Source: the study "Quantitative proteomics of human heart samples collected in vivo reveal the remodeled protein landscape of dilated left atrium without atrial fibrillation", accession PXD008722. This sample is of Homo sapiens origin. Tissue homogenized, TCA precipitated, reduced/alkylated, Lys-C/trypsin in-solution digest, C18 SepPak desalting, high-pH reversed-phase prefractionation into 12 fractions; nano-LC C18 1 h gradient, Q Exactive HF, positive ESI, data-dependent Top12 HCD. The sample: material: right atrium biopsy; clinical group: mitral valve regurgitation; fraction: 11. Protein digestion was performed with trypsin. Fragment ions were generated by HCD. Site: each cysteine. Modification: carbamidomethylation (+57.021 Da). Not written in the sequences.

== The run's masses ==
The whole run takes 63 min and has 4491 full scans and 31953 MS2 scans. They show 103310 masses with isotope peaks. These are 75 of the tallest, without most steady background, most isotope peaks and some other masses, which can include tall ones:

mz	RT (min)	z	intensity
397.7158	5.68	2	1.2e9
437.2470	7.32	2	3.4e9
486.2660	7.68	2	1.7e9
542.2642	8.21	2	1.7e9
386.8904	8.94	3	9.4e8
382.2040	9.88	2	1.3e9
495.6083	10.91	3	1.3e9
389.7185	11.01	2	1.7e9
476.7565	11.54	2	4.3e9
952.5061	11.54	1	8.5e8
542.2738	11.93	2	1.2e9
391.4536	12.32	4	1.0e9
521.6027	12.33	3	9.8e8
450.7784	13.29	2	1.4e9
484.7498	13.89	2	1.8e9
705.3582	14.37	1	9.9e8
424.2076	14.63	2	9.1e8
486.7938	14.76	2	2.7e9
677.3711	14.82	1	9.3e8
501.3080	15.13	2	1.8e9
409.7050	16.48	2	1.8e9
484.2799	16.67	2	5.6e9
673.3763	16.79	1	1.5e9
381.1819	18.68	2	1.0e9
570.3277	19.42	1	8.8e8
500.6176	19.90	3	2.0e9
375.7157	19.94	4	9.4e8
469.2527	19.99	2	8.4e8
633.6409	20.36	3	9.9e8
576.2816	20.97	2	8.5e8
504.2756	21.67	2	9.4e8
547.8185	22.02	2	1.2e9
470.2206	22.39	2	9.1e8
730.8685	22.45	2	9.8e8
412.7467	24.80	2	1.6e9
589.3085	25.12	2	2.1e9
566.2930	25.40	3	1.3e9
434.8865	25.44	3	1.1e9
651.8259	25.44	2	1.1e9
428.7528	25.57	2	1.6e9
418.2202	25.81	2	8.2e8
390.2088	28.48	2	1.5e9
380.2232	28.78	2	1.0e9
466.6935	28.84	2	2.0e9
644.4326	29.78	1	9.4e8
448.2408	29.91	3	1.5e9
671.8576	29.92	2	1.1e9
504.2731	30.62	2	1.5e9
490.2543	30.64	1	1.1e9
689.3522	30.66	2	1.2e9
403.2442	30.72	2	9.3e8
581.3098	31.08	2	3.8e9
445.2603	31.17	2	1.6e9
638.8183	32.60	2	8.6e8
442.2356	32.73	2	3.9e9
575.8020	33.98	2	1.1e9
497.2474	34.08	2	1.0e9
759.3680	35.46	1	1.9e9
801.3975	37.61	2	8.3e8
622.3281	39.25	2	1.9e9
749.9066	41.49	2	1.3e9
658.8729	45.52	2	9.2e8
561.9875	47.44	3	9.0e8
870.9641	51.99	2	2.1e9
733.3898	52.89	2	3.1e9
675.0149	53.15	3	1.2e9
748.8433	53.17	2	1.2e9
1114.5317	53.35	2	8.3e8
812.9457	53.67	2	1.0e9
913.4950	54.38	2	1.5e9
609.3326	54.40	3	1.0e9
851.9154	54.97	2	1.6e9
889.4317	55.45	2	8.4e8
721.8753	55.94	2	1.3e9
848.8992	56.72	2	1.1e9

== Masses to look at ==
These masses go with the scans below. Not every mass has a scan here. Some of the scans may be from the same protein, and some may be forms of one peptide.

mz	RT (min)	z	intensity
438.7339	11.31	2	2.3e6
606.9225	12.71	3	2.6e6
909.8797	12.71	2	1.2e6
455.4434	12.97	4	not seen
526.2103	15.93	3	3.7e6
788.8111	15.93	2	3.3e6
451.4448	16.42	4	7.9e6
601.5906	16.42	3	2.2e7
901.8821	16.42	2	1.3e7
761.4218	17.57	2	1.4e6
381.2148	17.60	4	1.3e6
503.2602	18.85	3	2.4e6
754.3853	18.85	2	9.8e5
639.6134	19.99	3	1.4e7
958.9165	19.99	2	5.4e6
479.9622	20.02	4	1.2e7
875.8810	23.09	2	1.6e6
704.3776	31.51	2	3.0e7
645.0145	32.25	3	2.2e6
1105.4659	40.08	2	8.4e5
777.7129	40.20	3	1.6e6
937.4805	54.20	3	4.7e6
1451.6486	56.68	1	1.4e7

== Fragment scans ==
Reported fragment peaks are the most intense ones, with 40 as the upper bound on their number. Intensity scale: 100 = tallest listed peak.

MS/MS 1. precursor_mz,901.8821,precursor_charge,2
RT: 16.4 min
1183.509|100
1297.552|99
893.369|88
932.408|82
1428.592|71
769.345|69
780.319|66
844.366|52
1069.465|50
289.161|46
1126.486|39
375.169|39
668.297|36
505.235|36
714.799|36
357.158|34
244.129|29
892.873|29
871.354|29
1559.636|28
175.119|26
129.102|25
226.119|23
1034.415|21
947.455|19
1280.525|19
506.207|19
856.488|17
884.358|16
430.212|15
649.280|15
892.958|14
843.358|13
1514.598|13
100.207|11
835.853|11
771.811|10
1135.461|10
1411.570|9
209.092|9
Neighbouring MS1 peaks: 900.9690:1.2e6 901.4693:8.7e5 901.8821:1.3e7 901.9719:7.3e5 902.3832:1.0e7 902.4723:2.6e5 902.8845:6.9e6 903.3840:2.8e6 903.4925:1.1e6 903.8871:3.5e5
Match: DKMMNGGHYTYSENR
How sure: 99%
Annotation: 175.12 y(1), 289.16 y(2), 505.24 y(4), 668.30 y(5), 769.35 y(6), 932.41 y(7), 1069.47 y(8), 1126.49 y(9), 1183.51 y(10), 1297.55 y(11), 649.28 y(11)++, 1428.59 y(12), 714.80 y(12)++, 1559.64 y(13), 780.32 y(13)++, 844.37 y(14)++, 244.13 b(2), 375.17 b(3), 506.21 b(4), 871.35 b(8), 1034.42 b(9), 1135.46 b(10), 1514.60 b(13), 1411.57 y(12)-NH3, 771.81 y(13)-NH3++, 835.85 y(14)-NH3++, 226.12 b(2)-H2O, 357.16 b(3)-H2O, 1280.53 b(11)-H2O, 843.36 a(8), 892.87 prec-H2O++, 893.37 prec-NH3++

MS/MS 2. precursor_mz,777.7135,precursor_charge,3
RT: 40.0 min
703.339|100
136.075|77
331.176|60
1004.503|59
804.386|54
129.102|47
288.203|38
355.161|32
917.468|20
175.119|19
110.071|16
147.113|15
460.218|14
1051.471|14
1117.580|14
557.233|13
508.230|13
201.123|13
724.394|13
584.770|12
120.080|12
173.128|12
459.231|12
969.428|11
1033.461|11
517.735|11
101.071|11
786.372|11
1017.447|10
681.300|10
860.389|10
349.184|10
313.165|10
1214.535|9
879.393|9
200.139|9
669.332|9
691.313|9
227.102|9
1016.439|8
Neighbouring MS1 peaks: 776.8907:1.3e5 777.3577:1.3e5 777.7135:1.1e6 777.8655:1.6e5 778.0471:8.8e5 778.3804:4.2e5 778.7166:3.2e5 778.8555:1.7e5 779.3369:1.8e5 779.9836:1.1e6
Match: QSNNKYAASSYLSLTPEQW[Oxidation]K
How sure: 40%
Could also be: anything else, probability 60%
Annotation: 147.11 y(1), 349.18 y(2), 703.34 y(5), 804.39 y(6), 917.47 y(7), 459.23 y(7)++, 1004.50 y(8), 1117.58 y(9), 1051.47 b(10), 1214.54 b(11), 129.10 y(1)-H2O, 331.18 y(2)-H2O, 460.22 y(3)-NH3, 786.37 y(6)-H2O, 860.39 b(8)-NH3, 1033.46 b(10)-H2O, 517.74 b(10)-NH3++, 101.07 a(1), 173.13 int(LS-CO), 201.12 int(LS), 227.10 int(PE), 355.16 int(PEQ), 557.23 int(PEQW[Oxidation]), 136.08 immonium Y

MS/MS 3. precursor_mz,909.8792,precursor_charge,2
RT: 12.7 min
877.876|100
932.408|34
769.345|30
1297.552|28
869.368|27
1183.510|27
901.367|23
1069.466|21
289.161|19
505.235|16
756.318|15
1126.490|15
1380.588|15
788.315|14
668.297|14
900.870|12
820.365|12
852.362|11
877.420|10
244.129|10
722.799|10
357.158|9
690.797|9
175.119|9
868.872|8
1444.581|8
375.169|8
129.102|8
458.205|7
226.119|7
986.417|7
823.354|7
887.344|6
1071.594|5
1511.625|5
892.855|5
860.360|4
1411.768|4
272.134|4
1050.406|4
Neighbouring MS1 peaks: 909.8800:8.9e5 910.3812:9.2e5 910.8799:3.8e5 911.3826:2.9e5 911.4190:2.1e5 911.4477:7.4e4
Compared with scan 1, this peptide measures about 15.99 Da heavier. The peaks in common include scan 1's y(4), y(5), y(6), y(7), y(8), y(9), y(10) and y(11). Shifted by that mass, divided by the ion's charge: scan 1's b(8) to 887.34, b(9) to 1050.41, y(12) to 1444.58, y(12)++ to 722.80, y(13)++ to 788.32.
Match: DKMM[Oxidation]NGGHYTYSENR
How sure: 99%
Annotation: 175.12 y(1), 289.16 y(2), 505.24 y(4), 668.30 y(5), 769.35 y(6), 932.41 y(7), 1069.47 y(8), 1126.49 y(9), 1183.51 y(10), 1297.55 y(11), 1444.58 y(12), 722.80 y(12)++, 788.32 y(13)++, 852.36 y(14)++, 244.13 b(2), 375.17 b(3), 887.34 b(8), 1050.41 b(9), 272.13 y(2)-NH3, 1380.59 y(12)-CH4SO, 690.80 y(12)-CH4SO++, 1511.63 y(13)-CH4SO, 756.32 y(13)-CH4SO++, 820.37 y(14)-CH4SO++, 226.12 b(2)-H2O, 357.16 b(3)-H2O, 458.21 b(4)-CH4SO, 823.35 b(8)-CH4SO, 986.42 b(9)-CH4SO, 877.88 prec-CH4SO++, 900.87 prec-H2O++, 901.37 prec-NH3++

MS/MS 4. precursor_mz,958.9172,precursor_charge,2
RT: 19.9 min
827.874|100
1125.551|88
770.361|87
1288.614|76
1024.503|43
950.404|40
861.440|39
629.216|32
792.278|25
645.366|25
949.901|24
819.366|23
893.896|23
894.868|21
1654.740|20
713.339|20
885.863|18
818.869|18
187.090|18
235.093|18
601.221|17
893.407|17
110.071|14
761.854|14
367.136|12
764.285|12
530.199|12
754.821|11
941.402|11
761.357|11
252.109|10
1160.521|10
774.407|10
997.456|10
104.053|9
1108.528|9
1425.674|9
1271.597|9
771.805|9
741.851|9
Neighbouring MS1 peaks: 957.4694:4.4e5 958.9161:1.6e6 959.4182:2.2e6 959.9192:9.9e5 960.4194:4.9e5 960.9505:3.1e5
Match: MMN[Deamidated]GGHYTYSENRVEK
How sure: 99%
Annotation: 645.37 y(5), 774.41 y(6), 861.44 y(7), 1024.50 y(8), 1125.55 y(9), 1288.61 y(10), 1425.67 y(11), 713.34 y(11)++, 741.85 y(12)++, 770.36 y(13)++, 1654.74 y(14), 827.87 y(14)++, 629.22 b(6), 792.28 b(7), 771.81 b(13)++, 885.86 b(15)++, 1108.53 y(9)-NH3, 1271.60 y(10)-NH3, 761.36 y(13)-H2O++, 761.85 y(13)-NH3++, 818.87 y(14)-H2O++, 819.37 y(14)-NH3++, 235.09 a(2), 601.22 a(6), 764.29 a(7), 949.90 prec-H2O++, 950.40 prec-NH3++, 252.11 int(GGH), 367.14 int(N[Deamidated]GGH), 104.05 immonium M, 110.07 immonium H

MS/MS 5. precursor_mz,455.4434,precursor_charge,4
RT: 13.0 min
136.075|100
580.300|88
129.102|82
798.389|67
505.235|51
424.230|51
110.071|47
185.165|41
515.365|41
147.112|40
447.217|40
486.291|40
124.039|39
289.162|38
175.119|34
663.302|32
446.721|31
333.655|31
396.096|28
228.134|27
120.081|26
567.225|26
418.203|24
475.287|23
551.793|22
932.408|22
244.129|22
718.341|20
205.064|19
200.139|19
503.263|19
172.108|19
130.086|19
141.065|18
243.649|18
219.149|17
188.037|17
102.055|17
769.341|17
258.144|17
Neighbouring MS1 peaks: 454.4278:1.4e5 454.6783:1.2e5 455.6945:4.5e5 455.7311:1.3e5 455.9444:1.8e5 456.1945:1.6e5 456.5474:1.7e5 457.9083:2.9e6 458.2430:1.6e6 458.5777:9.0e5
The same neutral mass as scan 3, in a different charge state and at about the same time. The peaks in common include scan 3's b(2), y(1), y(2), y(4), y(6) and y(7).
Match: DKMM[Oxidation]NGGHYTYSENR
How sure: 60%
Could also be: DKM[Oxidation]MNGGHYTYSENR, probability 40%
Too few site-determining ions to place the modification firmly.
Annotation under the best match: 175.12 y(1), 289.16 y(2), 418.20 y(3), 505.24 y(4), 769.34 y(6), 932.41 y(7), 244.13 b(2), 567.23 b(10)-H2O++, 102.06 immonium E, 110.07 immonium H, 136.08 immonium Y

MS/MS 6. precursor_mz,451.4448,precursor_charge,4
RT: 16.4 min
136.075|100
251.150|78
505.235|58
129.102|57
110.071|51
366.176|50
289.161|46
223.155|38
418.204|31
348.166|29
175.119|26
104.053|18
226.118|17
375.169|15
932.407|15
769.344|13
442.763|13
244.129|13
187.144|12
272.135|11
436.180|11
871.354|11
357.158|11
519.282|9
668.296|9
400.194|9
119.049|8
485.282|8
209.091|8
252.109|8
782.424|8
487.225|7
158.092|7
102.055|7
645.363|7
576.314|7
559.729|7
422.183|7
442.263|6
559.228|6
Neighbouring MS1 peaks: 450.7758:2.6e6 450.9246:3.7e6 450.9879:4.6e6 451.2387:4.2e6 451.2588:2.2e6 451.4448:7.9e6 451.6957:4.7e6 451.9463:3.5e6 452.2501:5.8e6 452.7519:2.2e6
Same neutral mass as scan 1, at another charge and at about the same time. The peaks in common include that scan's b(3), b(8), y(1), y(2), y(4), y(5), y(6) and y(7).
Match: DKMMNGGHYTYSENR
How sure: 98%
Annotation: 175.12 y(1), 289.16 y(2), 418.20 y(3), 505.24 y(4), 668.30 y(5), 769.34 y(6), 932.41 y(7), 357.16 y(8)+++, 244.13 b(2), 375.17 b(3), 871.35 b(8), 436.18 b(8)++, 158.09 y(1)-NH3, 272.14 y(2)-NH3, 400.19 y(3)-H2O, 487.23 y(4)-H2O, 226.12 b(2)-H2O, 559.23 b(10)-H2O++, 252.11 int(GGH), 102.06 immonium E, 104.05 immonium M, 110.07 immonium H, 136.08 immonium Y, 559.73 b(10)-H2O++ M+1

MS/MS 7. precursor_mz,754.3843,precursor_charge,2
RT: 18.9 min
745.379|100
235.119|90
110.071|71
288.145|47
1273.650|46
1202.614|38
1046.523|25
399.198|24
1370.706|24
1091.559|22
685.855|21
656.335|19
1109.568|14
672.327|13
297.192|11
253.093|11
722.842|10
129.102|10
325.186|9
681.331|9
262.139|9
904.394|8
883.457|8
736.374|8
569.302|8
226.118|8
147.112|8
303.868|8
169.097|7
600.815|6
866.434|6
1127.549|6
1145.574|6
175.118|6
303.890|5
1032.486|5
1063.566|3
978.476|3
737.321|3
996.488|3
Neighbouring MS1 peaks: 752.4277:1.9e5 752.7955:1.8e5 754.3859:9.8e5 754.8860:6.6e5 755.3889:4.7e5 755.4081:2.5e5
Match: HPAGVYQVSGLHN[Deamidated]K
How sure: 99%
Annotation: 147.11 y(1), 262.14 y(2), 399.20 y(3), 569.30 y(5), 656.34 y(6), 883.46 y(8), 1046.52 y(9), 1202.61 y(11), 1273.65 y(12), 1370.71 y(13), 685.86 y(13)++, 235.12 b(2), 996.49 b(10), 1109.57 b(11), 681.33 b(13)++, 129.10 y(1)-H2O, 866.43 y(8)-NH3, 288.15 b(3)-H2O, 978.48 b(10)-H2O, 1091.56 b(11)-H2O, 672.33 b(13)-H2O++, 745.38 prec-H2O++, 169.10 int(PA), 226.12 int(PAG), 253.09 int(HN[Deamidated]), 325.19 int(PAGV), 110.07 immonium H

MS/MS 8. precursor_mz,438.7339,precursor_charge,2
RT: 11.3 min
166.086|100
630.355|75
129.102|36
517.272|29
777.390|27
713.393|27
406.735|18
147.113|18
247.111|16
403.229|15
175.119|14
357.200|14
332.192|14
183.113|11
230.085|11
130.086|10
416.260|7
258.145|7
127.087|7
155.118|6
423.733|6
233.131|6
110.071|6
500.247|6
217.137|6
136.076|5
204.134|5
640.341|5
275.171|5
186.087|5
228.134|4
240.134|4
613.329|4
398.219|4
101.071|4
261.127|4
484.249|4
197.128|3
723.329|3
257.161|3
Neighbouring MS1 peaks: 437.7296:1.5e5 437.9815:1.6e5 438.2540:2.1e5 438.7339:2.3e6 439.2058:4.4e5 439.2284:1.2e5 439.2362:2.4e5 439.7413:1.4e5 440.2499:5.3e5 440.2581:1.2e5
Match: VM[Oxidation]LNAGQK
How sure: 99%
Annotation: 147.11 y(1), 275.17 y(2), 332.19 y(3), 403.23 y(4), 517.27 y(5), 630.36 y(6), 777.39 y(7), 247.11 b(2), 129.10 y(1)-H2O, 130.09 y(1)-NH3, 257.16 y(2)-H2O, 258.15 y(2)-NH3, 500.25 y(5)-NH3, 613.33 y(6)-NH3, 713.39 y(7)-CH4SO, 183.11 b(2)-CH4SO, 406.74 prec-CH4SO++, 186.09 int(NA), 228.13 int(LN), 233.13 int(M[Oxidation]L-CO), 261.13 int(M[Oxidation]L), 101.07 immonium Q

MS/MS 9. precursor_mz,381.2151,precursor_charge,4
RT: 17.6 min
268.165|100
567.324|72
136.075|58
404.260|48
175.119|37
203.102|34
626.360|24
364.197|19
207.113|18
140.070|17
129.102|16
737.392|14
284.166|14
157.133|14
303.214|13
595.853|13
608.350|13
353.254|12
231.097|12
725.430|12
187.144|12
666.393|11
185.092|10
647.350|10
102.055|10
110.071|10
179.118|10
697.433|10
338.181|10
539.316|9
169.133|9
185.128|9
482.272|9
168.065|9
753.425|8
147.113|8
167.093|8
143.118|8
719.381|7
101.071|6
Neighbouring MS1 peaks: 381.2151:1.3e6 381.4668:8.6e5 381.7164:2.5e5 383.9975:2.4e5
Match: TETIRPASVYTKR
How sure: 99%
Annotation: 175.12 y(1), 303.21 y(2), 404.26 y(3), 567.32 y(4), 284.17 y(4)++, 666.39 y(5), 753.43 y(6), 539.32 y(9)++, 595.85 y(10)++, 231.10 b(2), 203.10 a(2), 102.06 immonium E, 136.08 immonium Y

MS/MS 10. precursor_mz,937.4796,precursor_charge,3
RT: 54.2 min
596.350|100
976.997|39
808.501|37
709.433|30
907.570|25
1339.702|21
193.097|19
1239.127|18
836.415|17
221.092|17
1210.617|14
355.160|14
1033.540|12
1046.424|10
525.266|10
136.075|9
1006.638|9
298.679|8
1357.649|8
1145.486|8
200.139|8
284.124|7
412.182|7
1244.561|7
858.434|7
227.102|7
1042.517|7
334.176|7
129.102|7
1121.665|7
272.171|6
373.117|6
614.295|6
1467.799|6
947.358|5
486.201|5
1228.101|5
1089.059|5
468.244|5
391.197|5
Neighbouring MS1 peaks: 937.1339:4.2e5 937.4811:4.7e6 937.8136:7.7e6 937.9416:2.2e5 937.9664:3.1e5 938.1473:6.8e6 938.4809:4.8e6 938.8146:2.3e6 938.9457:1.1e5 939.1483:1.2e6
Match: unassigned

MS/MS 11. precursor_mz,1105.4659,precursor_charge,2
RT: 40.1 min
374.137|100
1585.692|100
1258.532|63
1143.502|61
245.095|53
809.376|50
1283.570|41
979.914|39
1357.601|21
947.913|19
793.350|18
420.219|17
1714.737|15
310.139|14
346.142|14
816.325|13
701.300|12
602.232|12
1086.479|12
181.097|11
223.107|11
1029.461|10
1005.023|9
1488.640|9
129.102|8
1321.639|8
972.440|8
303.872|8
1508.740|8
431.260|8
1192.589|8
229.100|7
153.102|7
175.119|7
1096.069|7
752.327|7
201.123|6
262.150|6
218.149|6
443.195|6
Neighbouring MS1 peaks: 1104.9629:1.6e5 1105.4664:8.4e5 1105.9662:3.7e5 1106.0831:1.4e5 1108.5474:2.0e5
Match: SYPM[Oxidation]EPMVN[Deamidated]GGGYPYESASR isolated at M+1
How sure: 90%
Annotation: 175.12 y(1), 262.15 y(2), 420.22 y(4), 809.38 y(7), 972.44 y(8), 1029.46 y(9), 1086.48 y(10), 1143.50 y(11), 1258.53 y(12), 1357.60 y(13), 1488.64 y(14), 1585.69 y(15), 793.35 y(15)++, 1714.74 y(16), 979.91 y(18)++, 947.91 y(18)-CH4SO++, 223.11 a(2), 229.10 int(PM), 245.10 int(PM[Oxidation]), 346.14 int(MVN[Deamidated]), 374.14 int(PM[Oxidation]E), 443.20 int(PMVN[Deamidated]), 602.23 int(PM[Oxidation]EPM), 701.30 int(PM[Oxidation]EPMV)

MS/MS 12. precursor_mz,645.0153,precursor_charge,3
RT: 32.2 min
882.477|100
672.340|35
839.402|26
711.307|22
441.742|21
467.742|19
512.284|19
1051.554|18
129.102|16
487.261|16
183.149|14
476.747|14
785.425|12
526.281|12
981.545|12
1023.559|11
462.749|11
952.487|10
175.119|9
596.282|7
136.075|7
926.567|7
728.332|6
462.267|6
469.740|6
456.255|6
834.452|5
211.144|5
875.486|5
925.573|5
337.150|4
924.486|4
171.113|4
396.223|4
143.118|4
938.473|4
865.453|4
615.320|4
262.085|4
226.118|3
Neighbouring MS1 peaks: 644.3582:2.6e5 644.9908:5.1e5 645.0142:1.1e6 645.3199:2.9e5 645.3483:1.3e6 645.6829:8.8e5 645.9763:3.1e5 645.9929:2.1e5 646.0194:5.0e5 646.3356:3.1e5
Match: RFYEDKIVPIGQPSQR
How sure: 99%
Annotation: 175.12 y(1), 487.26 y(4), 615.32 y(5), 672.34 y(6), 785.43 y(7), 882.48 y(8), 441.74 y(8)++, 981.55 y(9), 596.28 b(4), 711.31 b(5), 839.40 b(6), 952.49 b(7), 476.75 b(7)++, 1051.55 b(8), 526.28 b(8)++, 865.45 y(8)-NH3, 467.74 b(7)-H2O++, 924.49 a(7), 1023.56 a(8), 143.12 int(IG-CO), 171.11 int(IG), 183.15 int(PI-CO), 211.14 int(PI), 226.12 int(QP), 396.22 int(PIGQ), 136.08 immonium Y

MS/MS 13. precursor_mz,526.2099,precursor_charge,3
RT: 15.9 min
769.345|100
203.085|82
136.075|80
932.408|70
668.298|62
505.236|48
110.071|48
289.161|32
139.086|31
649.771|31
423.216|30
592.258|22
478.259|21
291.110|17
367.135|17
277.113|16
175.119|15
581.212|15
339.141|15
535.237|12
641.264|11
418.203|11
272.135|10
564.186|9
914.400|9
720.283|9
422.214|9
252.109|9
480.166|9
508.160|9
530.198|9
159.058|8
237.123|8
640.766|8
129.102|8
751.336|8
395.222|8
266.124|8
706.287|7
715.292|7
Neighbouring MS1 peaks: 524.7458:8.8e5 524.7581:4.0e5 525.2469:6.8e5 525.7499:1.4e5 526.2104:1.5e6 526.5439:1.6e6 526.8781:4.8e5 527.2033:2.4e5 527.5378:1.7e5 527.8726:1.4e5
Against scan 3, the neutral mass is about 242.14 Da lighter. Recurring here: that scan's y(1), y(2), y(4), y(5), y(6) and y(7).
Match: M[Oxidation]MN[Deamidated]GGHYTYSENR
How sure: 90%
Could also be: MM[Oxidation]N[Deamidated]GGHYTYSENR, probability 10%
Too few site-determining ions to place the modification firmly.
Annotation under the best match: 175.12 y(1), 289.16 y(2), 418.20 y(3), 505.24 y(4), 668.30 y(5), 769.35 y(6), 932.41 y(7), 535.24 y(8)++, 592.26 y(10)++, 649.77 y(11)++, 715.29 y(12)++, 272.14 y(2)-NH3, 751.34 y(6)-H2O, 914.40 y(7)-H2O, 640.77 y(11)-H2O++, 641.26 y(11)-NH3++, 706.29 y(12)-H2O++, 581.21 b(6)-CH4SO, 252.11 int(GGH), 367.14 int(N[Deamidated]GGH), 110.07 immonium H, 136.08 immonium Y

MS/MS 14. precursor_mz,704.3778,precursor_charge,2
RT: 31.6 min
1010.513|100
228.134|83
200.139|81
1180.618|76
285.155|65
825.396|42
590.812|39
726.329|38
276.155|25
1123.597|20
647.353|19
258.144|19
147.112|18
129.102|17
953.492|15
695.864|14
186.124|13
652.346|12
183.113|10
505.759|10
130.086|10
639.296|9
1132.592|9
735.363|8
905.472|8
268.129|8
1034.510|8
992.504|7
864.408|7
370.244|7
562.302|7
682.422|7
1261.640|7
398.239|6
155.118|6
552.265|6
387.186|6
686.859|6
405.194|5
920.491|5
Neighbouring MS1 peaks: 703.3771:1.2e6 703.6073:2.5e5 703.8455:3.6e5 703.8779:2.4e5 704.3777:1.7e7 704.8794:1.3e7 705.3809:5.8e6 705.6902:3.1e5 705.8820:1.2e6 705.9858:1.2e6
Match: NLGIGKVSSFEEK
How sure: 99%
Annotation: 147.11 y(1), 276.16 y(2), 405.19 y(3), 552.27 y(4), 639.30 y(5), 726.33 y(6), 825.40 y(7), 953.49 y(8), 1010.51 y(9), 505.76 y(9)++, 1123.60 y(10), 562.30 y(10)++, 1180.62 y(11), 590.81 y(11)++, 647.35 y(12)++, 228.13 b(2), 285.16 b(3), 398.24 b(4), 682.42 b(7), 1132.59 b(11), 1261.64 b(12), 129.10 y(1)-H2O, 130.09 y(1)-NH3, 258.14 y(2)-H2O, 387.19 y(3)-H2O, 992.50 y(9)-H2O, 268.13 b(3)-NH3, 200.14 a(2), 370.24 a(4), 695.86 prec-NH3++, 186.12 int(GK)

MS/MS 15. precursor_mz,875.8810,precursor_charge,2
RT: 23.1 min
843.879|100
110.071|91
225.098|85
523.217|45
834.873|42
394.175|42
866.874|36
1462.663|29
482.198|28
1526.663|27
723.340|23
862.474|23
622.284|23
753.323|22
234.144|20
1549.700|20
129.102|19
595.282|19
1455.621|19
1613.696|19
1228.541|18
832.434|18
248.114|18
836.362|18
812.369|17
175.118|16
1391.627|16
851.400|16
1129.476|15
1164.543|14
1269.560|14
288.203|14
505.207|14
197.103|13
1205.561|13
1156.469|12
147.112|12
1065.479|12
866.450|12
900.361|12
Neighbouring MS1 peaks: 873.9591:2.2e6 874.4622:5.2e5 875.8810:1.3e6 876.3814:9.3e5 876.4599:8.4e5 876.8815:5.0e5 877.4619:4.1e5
Match: HSAGELQQM[Oxidation]MVECSK
How sure: 95%
Annotation: 147.11 y(1), 234.14 y(2), 394.18 y(3), 523.22 y(4), 622.28 y(5), 753.32 y(6), 900.36 y(7), 1156.47 y(9), 1269.56 y(10), 1455.62 y(12), 1526.66 y(13), 1613.70 y(14), 225.10 b(2), 482.20 b(5), 595.28 b(6), 723.34 b(7), 851.40 b(8), 1129.48 b(10), 1228.54 b(11), 129.10 y(1)-H2O, 505.21 y(4)-H2O, 836.36 y(7)-CH4SO, 1205.56 y(10)-CH4SO, 1391.63 y(12)-CH4SO, 1462.66 y(13)-CH4SO, 1549.70 y(14)-CH4SO, 1065.48 b(10)-CH4SO, 1164.54 b(11)-CH4SO, 197.10 a(2), 843.88 prec-CH4SO++, 866.87 prec-H2O++, 110.07 immonium H

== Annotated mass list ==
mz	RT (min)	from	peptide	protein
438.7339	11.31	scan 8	VM[Oxidation]LNAGQK	TNS1
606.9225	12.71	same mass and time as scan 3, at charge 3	DKMM[Oxidation]NGGHYTYSENR	PARK7
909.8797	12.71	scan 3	DKMM[Oxidation]NGGHYTYSENR	PARK7
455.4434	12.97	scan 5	DKMM[Oxidation]NGGHYTYSENR (site uncertain)	PARK7
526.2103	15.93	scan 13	M[Oxidation]MN[Deamidated]GGHYTYSENR (site uncertain)	PARK7
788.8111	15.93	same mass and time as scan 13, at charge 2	M[Oxidation]MN[Deamidated]GGHYTYSENR (site uncertain)	PARK7
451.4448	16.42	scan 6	DKMMNGGHYTYSENR	PARK7
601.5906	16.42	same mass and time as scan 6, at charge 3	DKMMNGGHYTYSENR	PARK7
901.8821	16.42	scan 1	DKMMNGGHYTYSENR	PARK7
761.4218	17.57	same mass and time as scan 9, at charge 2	TETIRPASVYTKR	CPT2
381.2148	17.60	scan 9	TETIRPASVYTKR	CPT2
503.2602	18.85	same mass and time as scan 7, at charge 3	HPAGVYQVSGLHN[Deamidated]K	TNS1
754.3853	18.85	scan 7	HPAGVYQVSGLHN[Deamidated]K	TNS1
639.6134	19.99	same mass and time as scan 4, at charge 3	MMN[Deamidated]GGHYTYSENRVEK	PARK7
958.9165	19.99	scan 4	MMN[Deamidated]GGHYTYSENRVEK	PARK7
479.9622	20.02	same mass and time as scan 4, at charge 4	MMN[Deamidated]GGHYTYSENRVEK	PARK7
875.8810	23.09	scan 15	HSAGELQQM[Oxidation]MVECSK	CPT2
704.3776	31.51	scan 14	NLGIGKVSSFEEK	MDH2
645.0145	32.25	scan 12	RFYEDKIVPIGQPSQR	TNS1
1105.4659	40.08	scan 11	SYPM[Oxidation]EPMVN[Deamidated]GGGYPYESASR isolated at M+1	TNS1
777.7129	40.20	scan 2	QSNNKYAASSYLSLTPEQW[Oxidation]K (only a guess)	Immunoglobulin lambda-1 light chain (P0DOX8) (or a close relative), if the peptide is right
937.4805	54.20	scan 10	unknown	-
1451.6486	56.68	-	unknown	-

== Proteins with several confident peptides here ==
- Scans 1, 3, 4, 5, 6 and 13: 3 peptides of Parkinson disease protein 7 (PARK7, Q99497). These scans cover residues 131-148 of its 189 residues.
- Scans 7, 8, 11 and 12: 4 peptides of Tensin-1 (TNS1, Q9HBL0). These scans cover residues 273-288, 672-691, 1353-1366 and 1831-1838 of its 1839 residues.
- Scans 9 and 15: 2 peptides of Carnitine O-palmitoyltransferase 2, mitochondrial (CPT2, P23786). These scans cover residues 499-511 and 523-537 of its 658 residues.